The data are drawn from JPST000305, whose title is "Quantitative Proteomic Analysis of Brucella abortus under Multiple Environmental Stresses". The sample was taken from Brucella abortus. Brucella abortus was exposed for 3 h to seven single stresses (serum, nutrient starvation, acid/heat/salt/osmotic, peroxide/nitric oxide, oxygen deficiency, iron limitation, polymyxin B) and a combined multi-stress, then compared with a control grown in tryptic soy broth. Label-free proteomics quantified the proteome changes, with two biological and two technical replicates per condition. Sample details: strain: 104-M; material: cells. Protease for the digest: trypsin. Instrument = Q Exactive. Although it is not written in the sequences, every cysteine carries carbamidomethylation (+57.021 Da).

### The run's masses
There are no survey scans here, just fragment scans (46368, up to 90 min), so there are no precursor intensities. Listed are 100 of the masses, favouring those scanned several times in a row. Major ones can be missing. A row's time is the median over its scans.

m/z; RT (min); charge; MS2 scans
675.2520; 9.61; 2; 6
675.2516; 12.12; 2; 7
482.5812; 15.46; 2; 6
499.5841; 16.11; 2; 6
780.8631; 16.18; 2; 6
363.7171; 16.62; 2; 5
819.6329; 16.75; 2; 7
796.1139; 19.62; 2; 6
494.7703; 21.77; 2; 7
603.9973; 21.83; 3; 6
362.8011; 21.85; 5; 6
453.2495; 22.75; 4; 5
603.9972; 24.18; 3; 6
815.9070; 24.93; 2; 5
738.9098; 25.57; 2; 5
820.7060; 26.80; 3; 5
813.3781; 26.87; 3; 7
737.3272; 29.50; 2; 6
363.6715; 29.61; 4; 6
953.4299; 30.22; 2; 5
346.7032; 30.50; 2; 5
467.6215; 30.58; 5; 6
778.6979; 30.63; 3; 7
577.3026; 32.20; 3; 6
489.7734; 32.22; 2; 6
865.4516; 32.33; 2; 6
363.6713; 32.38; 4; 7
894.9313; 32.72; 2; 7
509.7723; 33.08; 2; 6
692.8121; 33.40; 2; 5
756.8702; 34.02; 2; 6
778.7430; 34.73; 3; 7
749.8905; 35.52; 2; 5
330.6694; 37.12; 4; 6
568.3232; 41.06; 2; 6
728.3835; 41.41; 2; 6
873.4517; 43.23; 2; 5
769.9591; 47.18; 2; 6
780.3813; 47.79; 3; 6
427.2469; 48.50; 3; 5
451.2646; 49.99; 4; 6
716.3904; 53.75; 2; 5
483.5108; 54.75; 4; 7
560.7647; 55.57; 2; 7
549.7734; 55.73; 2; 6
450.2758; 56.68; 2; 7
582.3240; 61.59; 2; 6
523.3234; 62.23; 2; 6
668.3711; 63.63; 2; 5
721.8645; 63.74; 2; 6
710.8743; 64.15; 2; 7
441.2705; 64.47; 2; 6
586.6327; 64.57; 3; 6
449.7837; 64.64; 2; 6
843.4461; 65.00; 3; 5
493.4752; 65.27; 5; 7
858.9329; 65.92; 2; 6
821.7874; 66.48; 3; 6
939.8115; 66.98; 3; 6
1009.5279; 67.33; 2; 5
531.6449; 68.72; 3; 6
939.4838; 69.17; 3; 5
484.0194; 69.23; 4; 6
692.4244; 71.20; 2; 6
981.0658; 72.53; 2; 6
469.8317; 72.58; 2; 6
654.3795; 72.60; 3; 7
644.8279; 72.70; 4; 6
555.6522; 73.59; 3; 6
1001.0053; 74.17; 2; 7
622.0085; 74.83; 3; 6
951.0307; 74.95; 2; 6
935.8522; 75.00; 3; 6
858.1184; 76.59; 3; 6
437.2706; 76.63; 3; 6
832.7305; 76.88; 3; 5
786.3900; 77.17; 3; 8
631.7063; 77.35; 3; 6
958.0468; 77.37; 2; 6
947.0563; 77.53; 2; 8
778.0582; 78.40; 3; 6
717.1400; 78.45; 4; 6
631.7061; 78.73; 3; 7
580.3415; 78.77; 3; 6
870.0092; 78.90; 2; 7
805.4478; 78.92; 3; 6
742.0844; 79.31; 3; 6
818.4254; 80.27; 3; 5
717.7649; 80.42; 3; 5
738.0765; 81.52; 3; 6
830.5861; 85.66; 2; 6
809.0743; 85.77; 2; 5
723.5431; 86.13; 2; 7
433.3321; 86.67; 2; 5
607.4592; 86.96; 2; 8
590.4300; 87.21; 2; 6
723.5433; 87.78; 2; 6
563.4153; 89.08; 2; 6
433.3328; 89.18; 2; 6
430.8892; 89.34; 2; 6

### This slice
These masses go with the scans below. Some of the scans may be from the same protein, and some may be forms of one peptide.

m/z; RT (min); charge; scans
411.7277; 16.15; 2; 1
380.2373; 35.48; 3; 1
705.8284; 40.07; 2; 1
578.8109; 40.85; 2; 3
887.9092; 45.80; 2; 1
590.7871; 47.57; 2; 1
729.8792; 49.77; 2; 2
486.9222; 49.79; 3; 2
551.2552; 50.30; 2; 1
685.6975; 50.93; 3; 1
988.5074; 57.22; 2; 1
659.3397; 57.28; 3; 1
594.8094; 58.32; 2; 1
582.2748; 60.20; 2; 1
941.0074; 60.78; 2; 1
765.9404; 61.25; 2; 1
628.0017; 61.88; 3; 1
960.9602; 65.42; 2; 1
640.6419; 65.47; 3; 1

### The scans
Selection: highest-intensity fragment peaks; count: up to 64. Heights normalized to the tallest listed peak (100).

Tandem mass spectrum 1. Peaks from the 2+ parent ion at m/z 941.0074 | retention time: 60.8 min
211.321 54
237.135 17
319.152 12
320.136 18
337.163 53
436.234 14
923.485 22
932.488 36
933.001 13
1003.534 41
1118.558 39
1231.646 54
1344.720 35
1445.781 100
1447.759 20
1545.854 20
Interpreted peaks:
* 237.14 = HV internal
* 319.15 = b3-H2O
* 320.14 = b3-NH3
* 337.16 = b3
* 436.23 = b4
* 932.49 = precursor-NH3²⁺
* 1003.53 = y10
* 1118.56 = y11
* 1231.65 = y12
* 1344.72 = y13
* 1445.78 = y14
Proposed sequence: QAHVTILDINGSMLGVGR
Conf.: fairly high
Protein: Ubiquinone/menaquinone biosynthesis C-methyltransferase UbiE (ubiE, Q576Q0)

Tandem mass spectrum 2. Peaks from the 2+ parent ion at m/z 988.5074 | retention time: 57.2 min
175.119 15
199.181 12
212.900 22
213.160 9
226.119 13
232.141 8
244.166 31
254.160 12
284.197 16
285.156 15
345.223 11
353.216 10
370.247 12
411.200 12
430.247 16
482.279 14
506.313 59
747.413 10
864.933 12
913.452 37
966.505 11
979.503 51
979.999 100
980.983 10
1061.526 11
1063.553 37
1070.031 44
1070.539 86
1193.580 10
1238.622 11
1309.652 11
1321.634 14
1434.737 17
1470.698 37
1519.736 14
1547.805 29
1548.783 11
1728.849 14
Interpreted peaks:
* 175.12 = y1
* 254.16 = b2
* 285.16 = VAGG internal
* 506.31 = y4
* 913.45 = b8
* 979.50 = precursor-H2O²⁺
* 980.00 = precursor-NH3²⁺
* 1063.55 = y11
* 1470.70 = b15
Proposed sequence: RPGWTSLDVAGGTGDIAFR
Conf.: low
Protein: Ubiquinone/menaquinone biosynthesis C-methyltransferase UbiE (ubiE, Q576Q0), if the peptide is right

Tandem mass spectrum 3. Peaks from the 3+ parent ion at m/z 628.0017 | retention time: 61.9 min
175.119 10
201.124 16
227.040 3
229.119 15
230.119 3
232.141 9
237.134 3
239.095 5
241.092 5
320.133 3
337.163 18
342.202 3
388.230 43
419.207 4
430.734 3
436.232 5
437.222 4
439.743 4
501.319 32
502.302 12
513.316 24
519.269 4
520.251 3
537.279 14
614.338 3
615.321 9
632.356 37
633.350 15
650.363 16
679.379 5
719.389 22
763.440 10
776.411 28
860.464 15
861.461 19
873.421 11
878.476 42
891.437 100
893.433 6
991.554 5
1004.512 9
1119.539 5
Relative to scan 1, this peptide measures about 0.98 Da heavier. Recurring here: that scan's b3 and b4. Moved by the same mass: that scan's y11 to 1119.54.
Interpreted peaks:
* 175.12 = y1
* 201.12 = VT internal
* 229.12 = LD internal
* 230.12 = LD internal M+1
* 232.14 = y2
* 237.13 = HV internal
* 320.13 = b3-NH3
* 337.16 = b3
* 342.20 = ILD internal
* 388.23 = y4
* 419.21 = b4-NH3
* 430.73 = b8-H2O²⁺
* 436.23 = b4
* 437.22 = y9-H2O²⁺
* 439.74 = b8²⁺
* 501.32 = y5
* 519.27 = b5-H2O
* 520.25 = b5-NH3
* 537.28 = b5
* 632.36 = y6
* 650.36 = b6
* 719.39 = y7
* 776.41 = y8
* 860.46 = b8-H2O
* 873.42 = y9-H2O
* 878.48 = b8
* 891.44 = y9
* 991.55 = b9
* 1119.54 = y11
Proposed sequence: QAHVTILDIN(+0.98)GSMLGVGR
Conf.: high
Protein: Ubiquinone/menaquinone biosynthesis C-methyltransferase UbiE (ubiE, Q576Q0)

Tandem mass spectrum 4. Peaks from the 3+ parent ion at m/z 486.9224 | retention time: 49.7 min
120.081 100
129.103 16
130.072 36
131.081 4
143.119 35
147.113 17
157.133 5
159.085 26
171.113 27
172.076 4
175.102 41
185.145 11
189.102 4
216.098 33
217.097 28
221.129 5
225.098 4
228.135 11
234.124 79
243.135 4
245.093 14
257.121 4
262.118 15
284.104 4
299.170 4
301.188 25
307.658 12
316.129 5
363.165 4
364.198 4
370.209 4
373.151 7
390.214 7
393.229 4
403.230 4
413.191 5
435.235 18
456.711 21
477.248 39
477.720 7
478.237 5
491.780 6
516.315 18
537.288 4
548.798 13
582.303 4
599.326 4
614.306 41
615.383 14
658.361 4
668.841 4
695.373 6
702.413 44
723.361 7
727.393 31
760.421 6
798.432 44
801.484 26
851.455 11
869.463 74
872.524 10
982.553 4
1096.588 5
Interpreted peaks:
* 120.08 = immonium F
* 129.10 = y1-H2O
* 143.12 = GI-CO internal
* 147.11 = y1
* 171.11 = GI internal
* 216.10 = TGG internal
* 225.10 = HS internal
* 228.14 = GGI internal
* 234.12 = a2
* 245.09 = b2-NH3
* 262.12 = b2
* 299.17 = GGIA internal
* 307.66 = y5²⁺
* 363.17 = b3
* 364.20 = y6²⁺
* 390.21 = y3
* 393.23 = AALH internal
* 435.24 = y8²⁺
* 477.25 = y4
* 491.78 = y9²⁺
* 548.80 = y11²⁺
* 599.33 = y12²⁺
* 614.31 = y5
* 727.39 = y6
* 798.43 = y7
* 851.46 = y8-H2O
* 869.46 = y8
* 982.55 = y9
* 1096.59 = y11
Proposed sequence: NFTGGIAALHSGWK
Conf.: high
Protein: Ubiquinone/menaquinone biosynthesis C-methyltransferase UbiE (ubiE, Q576Q0)

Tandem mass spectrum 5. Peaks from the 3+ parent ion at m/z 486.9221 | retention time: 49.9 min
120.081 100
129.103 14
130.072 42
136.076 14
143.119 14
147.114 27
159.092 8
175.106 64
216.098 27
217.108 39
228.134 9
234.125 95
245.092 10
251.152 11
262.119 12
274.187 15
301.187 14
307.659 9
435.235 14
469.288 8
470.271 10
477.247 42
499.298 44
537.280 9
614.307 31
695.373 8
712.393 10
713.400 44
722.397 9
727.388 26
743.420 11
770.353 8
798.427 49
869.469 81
The same precursor as scan 4 and at about the same time. The peaks in common include scan 4's y1, y4, y5, y5²⁺, y6, y7, y8 and y8²⁺.
Interpreted peaks:
* 120.08 = immonium F
* 129.10 = y1-H2O
* 147.11 = y1
* 159.09 = immonium W
* 216.10 = TGG internal
* 228.13 = GGI internal
* 234.13 = a2
* 245.09 = b2-NH3
* 251.15 = LH internal
* 262.12 = b2
* 307.66 = y5²⁺
* 435.24 = y8²⁺
* 477.25 = y4
* 614.31 = y5
* 727.39 = y6
* 798.43 = y7
* 869.47 = y8
Proposed sequence: NFTGGIAALHSGWK
Conf.: high
Protein: Ubiquinone/menaquinone biosynthesis C-methyltransferase UbiE (ubiE, Q576Q0)

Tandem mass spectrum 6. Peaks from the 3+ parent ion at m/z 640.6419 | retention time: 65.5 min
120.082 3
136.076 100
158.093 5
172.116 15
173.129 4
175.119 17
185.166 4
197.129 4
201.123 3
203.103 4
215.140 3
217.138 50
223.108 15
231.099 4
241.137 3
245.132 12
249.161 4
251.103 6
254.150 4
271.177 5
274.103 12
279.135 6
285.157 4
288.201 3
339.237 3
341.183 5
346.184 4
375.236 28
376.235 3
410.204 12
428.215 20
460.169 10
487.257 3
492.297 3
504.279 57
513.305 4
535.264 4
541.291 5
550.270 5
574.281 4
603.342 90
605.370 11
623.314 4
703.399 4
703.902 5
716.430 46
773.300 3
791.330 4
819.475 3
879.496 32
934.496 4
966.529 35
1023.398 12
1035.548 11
Interpreted peaks:
* 136.08 = immonium Y
* 158.09 = y1-NH3
* 173.13 = SI-CO internal
* 175.12 = y1
* 197.13 = IT-H2O internal
* 201.12 = SI internal
* 215.14 = IT internal
* 217.14 = a2
* 223.11 = SY-CO internal
* 245.13 = b2
* 251.10 = SY internal
* 271.18 = y2-NH3
* 274.10 = TGD internal
* 288.20 = y2
* 346.18 = b3
* 375.24 = y3
* 487.26 = y4-NH3
* 504.28 = y4
* 603.34 = y5
* 716.43 = y6
* 791.33 = b8
* 879.50 = y7
* 966.53 = y8
* 1023.40 = b10-H2O
Proposed sequence: MITGDADSYSYLVESIR
Conf.: high
Protein: Ubiquinone/menaquinone biosynthesis C-methyltransferase UbiE (ubiE, Q576Q0)
Further peaks fit a co-eluting peptide: MNTDDVLAVFR, 2+, precursor 640.82. Ions: y4 492.30, y7 819.48, y8 934.50, y9 1035.55

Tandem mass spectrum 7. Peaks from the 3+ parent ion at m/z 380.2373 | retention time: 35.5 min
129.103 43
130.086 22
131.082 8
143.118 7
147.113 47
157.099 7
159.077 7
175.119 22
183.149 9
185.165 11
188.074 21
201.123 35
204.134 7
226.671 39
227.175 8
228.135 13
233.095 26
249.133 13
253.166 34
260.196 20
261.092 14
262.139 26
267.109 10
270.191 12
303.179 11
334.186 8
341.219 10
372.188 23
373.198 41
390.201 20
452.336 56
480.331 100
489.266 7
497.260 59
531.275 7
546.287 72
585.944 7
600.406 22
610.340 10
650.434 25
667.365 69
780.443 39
Interpreted peaks:
* 129.10 = y1-H2O
* 130.09 = y1-NH3
* 147.11 = y1
* 175.12 = b3-H2O²⁺
* 253.17 = b2-NH3
* 262.14 = y2
* 270.19 = b2
* 372.19 = y3-H2O
* 390.20 = y3
* 452.34 = a4
* 480.33 = b4
* 489.27 = y4
* 546.29 = y5
* 650.43 = b6
Proposed sequence: LRPLLGVQDK
Conf.: high
Protein: Uncharacterized protein (BruAb1_0686, Q57E73)

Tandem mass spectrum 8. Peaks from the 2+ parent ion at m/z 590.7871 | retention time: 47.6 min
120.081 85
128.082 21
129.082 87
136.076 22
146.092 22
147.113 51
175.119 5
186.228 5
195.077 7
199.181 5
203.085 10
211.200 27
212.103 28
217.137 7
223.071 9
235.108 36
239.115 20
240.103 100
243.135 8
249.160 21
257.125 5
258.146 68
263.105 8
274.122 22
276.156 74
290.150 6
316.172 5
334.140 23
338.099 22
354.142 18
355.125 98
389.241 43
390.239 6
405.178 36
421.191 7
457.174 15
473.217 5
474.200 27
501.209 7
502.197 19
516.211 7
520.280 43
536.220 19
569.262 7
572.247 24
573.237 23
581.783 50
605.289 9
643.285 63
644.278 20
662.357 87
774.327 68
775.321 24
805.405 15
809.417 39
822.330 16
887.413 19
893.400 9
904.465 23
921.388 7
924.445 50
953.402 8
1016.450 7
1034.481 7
Interpreted peaks:
* 120.08 = immonium F
* 147.11 = y1
* 203.09 = AM internal
* 235.11 = DF-CO internal
* 239.12 = b2-H2O
* 243.14 = IE internal
* 257.13 = b2
* 258.15 = y2-H2O
* 263.11 = DF internal
* 274.12 = AAM internal
* 276.16 = y2
* 290.15 = FAA internal
* 316.17 = AMI internal
* 334.14 = DFA internal
* 354.14 = b3-H2O
* 355.13 = b3-NH3
* 389.24 = y3
* 405.18 = DFAA internal
* 421.19 = FAAM internal
* 501.21 = b4-H2O
* 502.20 = b4-NH3
* 520.28 = y4
* 572.25 = b5-H2O
* 573.24 = b5-NH3
* 581.78 = precursor-H2O²⁺
* 643.29 = b6-H2O
* 662.36 = y6
* 774.33 = b7-H2O
* 809.42 = y7
* 887.41 = b8-H2O
* 924.45 = y8
* 1016.45 = b9-H2O
Proposed sequence: QQDFAAMIEK
Conf.: high
Protein: Ubiquinone/menaquinone biosynthesis C-methyltransferase UbiE (ubiE, Q576Q0)

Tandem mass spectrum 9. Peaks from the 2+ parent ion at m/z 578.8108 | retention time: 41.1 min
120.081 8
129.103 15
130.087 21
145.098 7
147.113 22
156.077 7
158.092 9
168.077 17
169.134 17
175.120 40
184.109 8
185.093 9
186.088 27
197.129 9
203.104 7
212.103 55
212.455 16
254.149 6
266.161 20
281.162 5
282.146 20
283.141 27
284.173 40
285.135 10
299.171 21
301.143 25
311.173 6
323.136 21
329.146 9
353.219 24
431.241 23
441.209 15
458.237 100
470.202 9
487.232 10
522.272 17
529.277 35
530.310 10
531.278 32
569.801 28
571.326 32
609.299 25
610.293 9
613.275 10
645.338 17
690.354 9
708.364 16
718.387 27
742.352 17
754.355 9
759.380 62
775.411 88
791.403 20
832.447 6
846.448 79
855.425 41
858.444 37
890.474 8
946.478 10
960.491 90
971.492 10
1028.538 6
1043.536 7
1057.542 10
Interpreted peaks:
* 120.08 = immonium F
* 129.10 = y1-H2O
* 130.09 = y1-NH3
* 147.11 = y1
* 158.09 = a2
* 168.08 = b2-H2O
* 186.09 = b2
* 266.16 = y2-H2O
* 281.16 = b3-H2O
* 282.15 = b3-NH3
* 284.17 = y2
* 299.17 = b3
* 329.15 = VND internal
* 431.24 = y3
* 530.31 = y4
* 569.80 = precursor-H2O²⁺
* 609.30 = b6-H2O
* 645.34 = y5
* 708.36 = b7-H2O
* 742.35 = y6-NH3
* 759.38 = y6
* 858.44 = y7
Proposed sequence: QGLVNDVFHK
Conf.: high
Protein: Ubiquinone/menaquinone biosynthesis C-methyltransferase UbiE (ubiE, Q576Q0)
Further peaks fit a co-eluting peptide: VPNAGFIPADR, 2+, precursor 578.81. Ions: y1 175.12, b2 197.13, b3 311.17, y4 458.24, y6 718.39, y7 775.41, y8 846.45, y9 960.49, y10 1057.54

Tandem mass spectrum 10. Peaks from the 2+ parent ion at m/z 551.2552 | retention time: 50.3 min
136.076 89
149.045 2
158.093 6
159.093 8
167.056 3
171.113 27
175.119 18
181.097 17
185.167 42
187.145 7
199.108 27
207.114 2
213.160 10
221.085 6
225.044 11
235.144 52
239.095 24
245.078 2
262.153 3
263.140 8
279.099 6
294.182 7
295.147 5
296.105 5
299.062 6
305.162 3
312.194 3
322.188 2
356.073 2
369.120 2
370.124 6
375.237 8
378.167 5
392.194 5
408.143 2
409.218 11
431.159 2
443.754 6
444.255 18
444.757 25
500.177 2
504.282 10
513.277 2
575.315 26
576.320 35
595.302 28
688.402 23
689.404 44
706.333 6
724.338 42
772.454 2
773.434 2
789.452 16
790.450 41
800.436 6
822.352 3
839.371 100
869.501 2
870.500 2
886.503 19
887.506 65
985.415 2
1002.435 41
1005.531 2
Interpreted peaks:
* 136.08 = immonium Y
* 158.09 = y1-NH3
* 159.09 = immonium W
* 175.12 = y1
* 235.14 = a2
* 245.08 = DE internal
* 263.14 = b2
* 279.10 = YD internal
* 305.16 = y2-NH3
* 322.19 = y2
* 378.17 = b3
* 392.19 = y3-NH3
* 408.14 = YDE internal
* 409.22 = y3
* 431.16 = DEW internal
* 595.30 = y4
* 706.33 = y5-H2O
* 724.34 = y5
* 822.35 = y6-NH3
* 839.37 = y6
* 985.42 = y7-NH3
* 1002.44 = y7
Proposed sequence: VYDEWSFR
Conf.: high
Protein: Ubiquinone/menaquinone biosynthesis C-methyltransferase UbiE (ubiE, Q576Q0)
Further peaks fit a co-eluting peptide: IVPTIAELSR, 2+, precursor 549.83. Ions: b2 213.16, y2 262.15, y3 375.24, y4 504.28, y5 575.32, y6 688.40, y7 789.45, y8 886.50

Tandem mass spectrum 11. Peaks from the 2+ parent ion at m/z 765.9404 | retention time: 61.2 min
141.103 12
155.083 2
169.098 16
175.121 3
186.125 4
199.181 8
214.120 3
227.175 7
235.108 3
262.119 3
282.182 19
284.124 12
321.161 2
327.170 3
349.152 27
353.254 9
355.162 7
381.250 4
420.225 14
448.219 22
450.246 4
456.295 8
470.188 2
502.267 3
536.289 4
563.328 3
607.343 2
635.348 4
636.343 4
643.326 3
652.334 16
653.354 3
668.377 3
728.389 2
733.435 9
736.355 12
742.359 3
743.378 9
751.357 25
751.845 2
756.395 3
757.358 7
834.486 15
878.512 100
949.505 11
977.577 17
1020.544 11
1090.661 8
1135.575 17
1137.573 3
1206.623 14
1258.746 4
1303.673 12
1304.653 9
Interpreted peaks:
* 175.12 = y1
* 282.18 = PAL internal
* 284.12 = PDA internal
* 381.25 = PALV internal
* 456.30 = y4
* 536.29 = b6-H2O
* 607.34 = PLPDAL internal
* 635.35 = b7-H2O
* 636.34 = b7-NH3
* 653.35 = b7
* 668.38 = y6
* 878.51 = y8
* 977.58 = y9
* 1090.66 = y10
* 1258.75 = y12
Proposed sequence: GNTPALVPLPDALPR
Conf.: high
Protein: Uncharacterized protein (BruAb1_0686, Q57E73)
Further peaks fit a co-eluting peptide: LLPADADTGILFQR, 2+, precursor 765.42. Ions: b2 227.18, y3 450.25, y4 563.33, y6 733.44, y7 834.49, y8 949.51, y9 1020.54, y10 1135.58, y12 1303.67

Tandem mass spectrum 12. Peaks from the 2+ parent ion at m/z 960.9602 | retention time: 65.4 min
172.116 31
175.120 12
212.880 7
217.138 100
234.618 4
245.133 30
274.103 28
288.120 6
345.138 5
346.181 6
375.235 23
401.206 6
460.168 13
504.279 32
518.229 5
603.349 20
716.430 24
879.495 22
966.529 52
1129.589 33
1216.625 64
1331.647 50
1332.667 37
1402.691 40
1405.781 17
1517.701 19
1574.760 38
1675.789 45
Interpreted peaks:
* 175.12 = y1
* 217.14 = a2
* 245.13 = b2
* 274.10 = TGD internal
* 346.18 = b3
* 375.24 = y3
* 504.28 = y4
* 518.23 = b5
* 603.35 = y5
* 716.43 = y6
* 879.50 = y7
* 966.53 = y8
* 1129.59 = y9
* 1216.63 = y10
* 1331.65 = y11
* 1402.69 = y12
* 1517.70 = y13
* 1675.79 = y15
Proposed sequence: MITGDADSYSYLVESIR with an M+1 precursor
Conf.: high
Protein: Ubiquinone/menaquinone biosynthesis C-methyltransferase UbiE (ubiE, Q576Q0)

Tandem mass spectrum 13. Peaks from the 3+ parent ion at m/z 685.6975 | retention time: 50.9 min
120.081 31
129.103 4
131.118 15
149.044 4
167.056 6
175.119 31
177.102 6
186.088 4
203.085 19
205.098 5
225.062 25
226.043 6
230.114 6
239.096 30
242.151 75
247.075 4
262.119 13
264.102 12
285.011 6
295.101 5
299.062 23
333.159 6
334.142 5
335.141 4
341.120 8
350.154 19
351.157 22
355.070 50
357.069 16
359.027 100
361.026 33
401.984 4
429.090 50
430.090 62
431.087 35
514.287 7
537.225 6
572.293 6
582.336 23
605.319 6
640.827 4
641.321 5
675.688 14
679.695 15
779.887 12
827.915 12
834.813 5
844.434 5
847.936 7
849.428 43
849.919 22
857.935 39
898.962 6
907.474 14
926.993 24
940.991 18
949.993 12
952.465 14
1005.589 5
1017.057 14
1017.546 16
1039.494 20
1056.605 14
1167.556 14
Interpreted peaks: none
Proposed sequence: unassigned

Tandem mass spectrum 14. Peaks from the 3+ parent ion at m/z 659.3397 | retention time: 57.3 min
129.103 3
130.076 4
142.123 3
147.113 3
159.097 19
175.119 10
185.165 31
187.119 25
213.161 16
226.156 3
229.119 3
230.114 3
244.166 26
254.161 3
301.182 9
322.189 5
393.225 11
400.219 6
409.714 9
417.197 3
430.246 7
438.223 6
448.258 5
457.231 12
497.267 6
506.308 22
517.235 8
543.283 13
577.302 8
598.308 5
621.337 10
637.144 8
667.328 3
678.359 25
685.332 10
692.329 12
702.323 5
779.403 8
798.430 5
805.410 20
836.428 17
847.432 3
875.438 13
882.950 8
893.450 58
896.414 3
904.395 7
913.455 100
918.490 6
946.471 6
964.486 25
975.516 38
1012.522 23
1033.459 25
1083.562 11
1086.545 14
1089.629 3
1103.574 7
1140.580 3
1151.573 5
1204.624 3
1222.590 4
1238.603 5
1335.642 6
Interpreted peaks:
* 175.12 = y1
* 229.12 = LD internal
* 254.16 = b2
* 322.19 = y2
* 393.23 = y3
* 409.71 = y8-H2O²⁺
* 417.20 = TSLD internal
* 438.22 = y9-H2O²⁺
* 457.23 = b8²⁺
* 497.27 = b4
* 506.31 = y4
* 598.31 = b5
* 621.34 = y5
* 667.33 = b6-H2O
* 678.36 = y6
* 779.40 = y7
* 798.43 = b7
* 836.43 = y8
* 875.44 = y9-H2O
* 893.45 = y9
* 913.46 = b8
* 946.47 = y10-H2O
* 964.49 = y10
* 1012.52 = b9
* 1083.56 = b10
* 1140.58 = b11
Proposed sequence: RPGWTSLDVAGGTGDIAFR
Conf.: high
Protein: Ubiquinone/menaquinone biosynthesis C-methyltransferase UbiE (ubiE, Q576Q0)
Further peaks fit a co-eluting peptide: ITQGLLDEFGPK, 2+, precursor 659.36. Ions: y1 147.11, y2 244.17, b4 400.22, y4 448.26, y5 577.30, y6 692.33, y7 805.41, y8 918.49, y9 975.52, y10 1103.57, y11 1204.62

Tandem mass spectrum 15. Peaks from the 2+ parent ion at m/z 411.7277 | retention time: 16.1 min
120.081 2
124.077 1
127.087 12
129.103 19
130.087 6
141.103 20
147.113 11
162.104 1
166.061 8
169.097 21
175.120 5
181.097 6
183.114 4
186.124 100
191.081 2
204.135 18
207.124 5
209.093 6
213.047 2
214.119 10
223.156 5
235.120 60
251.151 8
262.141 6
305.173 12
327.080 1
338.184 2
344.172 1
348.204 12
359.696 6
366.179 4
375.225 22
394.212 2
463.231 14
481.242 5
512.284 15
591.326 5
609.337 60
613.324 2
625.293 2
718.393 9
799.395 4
Interpreted peaks:
* 129.10 = y1-H2O
* 130.09 = y1-NH3
* 147.11 = y1
* 186.12 = a2
* 207.12 = PH-CO internal
* 214.12 = b2
* 223.16 = HI-CO internal
* 235.12 = PH internal
* 251.15 = HI internal
* 262.14 = y2
* 305.17 = y5²⁺
* 348.20 = PHI internal
* 366.18 = HID internal
* 375.23 = y3
* 463.23 = PHID internal
* 512.28 = y4
* 591.33 = y5-H2O
* 609.34 = y5
Proposed sequence: NVPHIDK
Conf.: high
Protein: Ubiquinone/menaquinone biosynthesis C-methyltransferase UbiE (ubiE, Q576Q0)

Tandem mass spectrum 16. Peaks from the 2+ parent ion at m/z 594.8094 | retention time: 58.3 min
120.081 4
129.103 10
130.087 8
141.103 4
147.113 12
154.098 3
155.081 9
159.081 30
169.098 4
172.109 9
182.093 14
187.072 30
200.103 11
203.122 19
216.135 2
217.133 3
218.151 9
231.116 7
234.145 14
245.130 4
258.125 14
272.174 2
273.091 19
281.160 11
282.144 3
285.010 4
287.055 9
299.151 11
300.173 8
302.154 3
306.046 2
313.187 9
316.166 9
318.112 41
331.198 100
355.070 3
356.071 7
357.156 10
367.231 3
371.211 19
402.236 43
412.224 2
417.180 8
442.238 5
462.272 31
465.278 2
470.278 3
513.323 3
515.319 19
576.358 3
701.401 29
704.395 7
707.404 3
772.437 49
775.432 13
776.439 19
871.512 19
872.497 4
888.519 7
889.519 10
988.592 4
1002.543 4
Interpreted peaks:
* 129.10 = y1-H2O
* 130.09 = y1-NH3
* 141.10 = AP-CO internal
* 147.11 = y1
* 169.10 = AP internal
* 187.07 = b2
* 203.12 = MV-CO internal
* 216.14 = y2-H2O
* 231.12 = MV internal
* 234.15 = y2
* 258.13 = AW internal
* 272.17 = WL-CO internal
* 300.17 = WL internal
* 302.15 = AMV internal
* 313.19 = y3-H2O
* 318.11 = b3
* 331.20 = y3
* 371.21 = AWL internal
* 402.24 = y4
* 417.18 = b4
* 470.28 = VAWL internal
* 515.32 = y5
* 701.40 = y6
* 772.44 = y7
* 871.51 = y8
* 1002.54 = y9
Proposed sequence: DAMVAWLAPSK
Conf.: high
Protein: Ubiquinone/menaquinone biosynthesis C-methyltransferase UbiE (ubiE, Q576Q0)
Further peaks fit a co-eluting peptide: QAVIAELPFAK, 2+, precursor 593.85. Ions: b2 200.10, y2 218.15, y4 462.27, y6 704.40, y7 775.43, y8 888.52

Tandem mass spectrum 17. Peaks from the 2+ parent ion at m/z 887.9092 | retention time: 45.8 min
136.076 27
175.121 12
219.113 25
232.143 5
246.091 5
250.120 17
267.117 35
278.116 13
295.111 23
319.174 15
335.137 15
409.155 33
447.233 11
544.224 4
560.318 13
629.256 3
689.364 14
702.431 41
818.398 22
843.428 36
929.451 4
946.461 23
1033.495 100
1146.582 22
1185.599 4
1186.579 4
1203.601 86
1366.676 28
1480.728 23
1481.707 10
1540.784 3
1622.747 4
Interpreted peaks: none
Proposed sequence: no confident match

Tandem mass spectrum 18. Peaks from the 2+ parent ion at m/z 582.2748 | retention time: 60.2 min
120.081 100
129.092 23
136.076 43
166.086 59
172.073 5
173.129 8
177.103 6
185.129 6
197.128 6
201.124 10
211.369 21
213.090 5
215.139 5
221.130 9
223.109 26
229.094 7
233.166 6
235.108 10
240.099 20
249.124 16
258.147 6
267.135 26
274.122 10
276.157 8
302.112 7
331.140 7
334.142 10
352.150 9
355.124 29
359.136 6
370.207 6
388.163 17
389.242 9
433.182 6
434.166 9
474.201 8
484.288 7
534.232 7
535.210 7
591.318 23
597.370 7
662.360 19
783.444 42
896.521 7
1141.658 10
Compared with scan 8, this peptide measures about 17.02 Da lighter. Recurring here: scan 8's y2, y3 and y6. Moved by the same mass: scan 8's b2 to 240.10.
Interpreted peaks:
* 120.08 = immonium F
* 240.10 = b2
* 258.15 = y2-H2O
* 274.12 = AAM internal
* 276.16 = y2
* 334.14 = DFA internal
* 355.12 = b3
* 389.24 = y3
* 591.32 = y5
* 662.36 = y6
Proposed sequence: (-17.03)-QQDFAAMIEK
Conf.: high
Protein: Ubiquinone/menaquinone biosynthesis C-methyltransferase UbiE (ubiE, Q576Q0)

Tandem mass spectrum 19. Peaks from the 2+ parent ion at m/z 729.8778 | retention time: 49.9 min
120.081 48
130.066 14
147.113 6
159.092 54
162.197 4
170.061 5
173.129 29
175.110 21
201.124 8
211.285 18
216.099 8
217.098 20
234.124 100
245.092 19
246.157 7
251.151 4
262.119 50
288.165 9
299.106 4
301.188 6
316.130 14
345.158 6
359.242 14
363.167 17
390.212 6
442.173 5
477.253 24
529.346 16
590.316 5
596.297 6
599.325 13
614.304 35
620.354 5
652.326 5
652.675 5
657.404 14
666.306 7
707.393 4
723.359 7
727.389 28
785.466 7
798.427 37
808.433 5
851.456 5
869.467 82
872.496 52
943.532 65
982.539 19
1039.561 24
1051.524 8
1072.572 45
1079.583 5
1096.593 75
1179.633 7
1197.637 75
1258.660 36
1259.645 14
The same neutral mass as scan 5, at another charge and at about the same time. The peaks in common include scan 5's b2, y1, y5, y6, y7 and y8.
Interpreted peaks:
* 120.08 = immonium F
* 147.11 = y1
* 159.09 = immonium W
* 216.10 = TGG internal
* 234.12 = a2
* 245.09 = b2-NH3
* 251.15 = LH internal
* 262.12 = b2
* 345.16 = b3-H2O
* 363.17 = b3
* 390.21 = y3
* 590.32 = y12-H2O²⁺
* 596.30 = y5-H2O
* 599.33 = y12²⁺
* 614.30 = y5
* 727.39 = y6
* 798.43 = y7
* 851.46 = y8-H2O
* 869.47 = y8
* 982.54 = y9
* 1039.56 = y10
* 1051.52 = b11-H2O
* 1096.59 = y11
* 1179.63 = y12-H2O
* 1197.64 = y12
Proposed sequence: NFTGGIAALHSGWK
Conf.: high
Protein: Ubiquinone/menaquinone biosynthesis C-methyltransferase UbiE (ubiE, Q576Q0)

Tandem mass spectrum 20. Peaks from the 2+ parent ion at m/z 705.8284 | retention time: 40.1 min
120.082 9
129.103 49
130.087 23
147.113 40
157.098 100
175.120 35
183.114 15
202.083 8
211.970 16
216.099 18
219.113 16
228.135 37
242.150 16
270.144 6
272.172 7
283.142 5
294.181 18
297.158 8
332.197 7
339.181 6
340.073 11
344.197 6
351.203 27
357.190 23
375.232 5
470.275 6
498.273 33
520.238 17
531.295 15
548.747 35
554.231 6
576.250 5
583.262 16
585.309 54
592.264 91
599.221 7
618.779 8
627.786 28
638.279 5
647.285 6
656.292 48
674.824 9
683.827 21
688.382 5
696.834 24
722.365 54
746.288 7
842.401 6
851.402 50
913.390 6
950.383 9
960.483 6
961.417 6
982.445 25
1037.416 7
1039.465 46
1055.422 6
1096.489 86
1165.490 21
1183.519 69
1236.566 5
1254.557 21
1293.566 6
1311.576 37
Interpreted peaks:
* 120.08 = immonium F
* 129.10 = a2
* 130.09 = y1-NH3
* 147.11 = y1
* 157.10 = b2
* 202.08 = SGG internal
* 216.10 = GAS internal
* 228.14 = b3
* 294.18 = y2
* 297.16 = b4-H2O
* 351.20 = y3
* 498.27 = y4
* 520.24 = y9²⁺
* 548.75 = y10²⁺
* 583.26 = y11-H2O²⁺
* 585.31 = y5
* 592.26 = y11²⁺
* 618.78 = y12-H2O²⁺
* 627.79 = y12²⁺
* 647.29 = y13-H2O²⁺
* 656.29 = y13²⁺
* 722.37 = y6
* 851.40 = y7
* 913.39 = b10
* 982.45 = y8
* 1039.47 = y9
* 1096.49 = y10
* 1183.52 = y11
* 1254.56 = y12
* 1293.57 = y13-H2O
* 1311.58 = y13
Proposed sequence: VGASGGMEHSFGFK
Conf.: high
Protein: Ubiquinone/menaquinone biosynthesis C-methyltransferase UbiE (ubiE, Q576Q0)

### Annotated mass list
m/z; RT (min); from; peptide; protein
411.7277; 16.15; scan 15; NVPHIDK; ubiE
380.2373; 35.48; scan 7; LRPLLGVQDK; Uncharacterized protein (Q57E73)
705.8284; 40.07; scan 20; VGASGGMEHSFGFK; ubiE
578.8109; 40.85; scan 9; QGLVNDVFHK; ubiE
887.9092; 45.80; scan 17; unlabelled; -
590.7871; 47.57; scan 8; QQDFAAMIEK; ubiE
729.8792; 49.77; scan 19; NFTGGIAALHSGWK; ubiE
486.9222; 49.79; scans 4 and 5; NFTGGIAALHSGWK; ubiE
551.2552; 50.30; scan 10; VYDEWSFR; ubiE
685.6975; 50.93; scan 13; unlabelled; -
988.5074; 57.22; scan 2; RPGWTSLDVAGGTGDIAFR (uncertain); ubiE, if the peptide is right
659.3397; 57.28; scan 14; RPGWTSLDVAGGTGDIAFR; ubiE
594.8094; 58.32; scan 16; DAMVAWLAPSK; ubiE
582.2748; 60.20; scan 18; (-17.03)-QQDFAAMIEK; ubiE
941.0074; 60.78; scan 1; QAHVTILDINGSMLGVGR; ubiE
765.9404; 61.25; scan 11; GNTPALVPLPDALPR; Uncharacterized protein (Q57E73)
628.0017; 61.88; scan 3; QAHVTILDIN(+0.98)GSMLGVGR; ubiE
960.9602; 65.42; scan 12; MITGDADSYSYLVESIR with an M+1 precursor; ubiE
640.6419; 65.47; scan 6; MITGDADSYSYLVESIR; ubiE

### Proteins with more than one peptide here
- Scans 1, 3, 4, 5, 6, 8, 9, 10, 12, 14, 15, 16, 18, 19 and 20: 10 peptides of Ubiquinone/menaquinone biosynthesis C-methyltransferase UbiE (ubiE, Q576Q0). These scans cover residues 17-30, 38-47, 69-98, 106-123, 163-169, 200-207, 215-231, 236-245 and 255-268 of its 269 residues. Scan 2 may belong here too.
- Scans 7 and 11: 2 peptides of Uncharacterized protein (BruAb1_0686, Q57E73). These scans cover residues 66-80 and 133-142 of its 254 residues.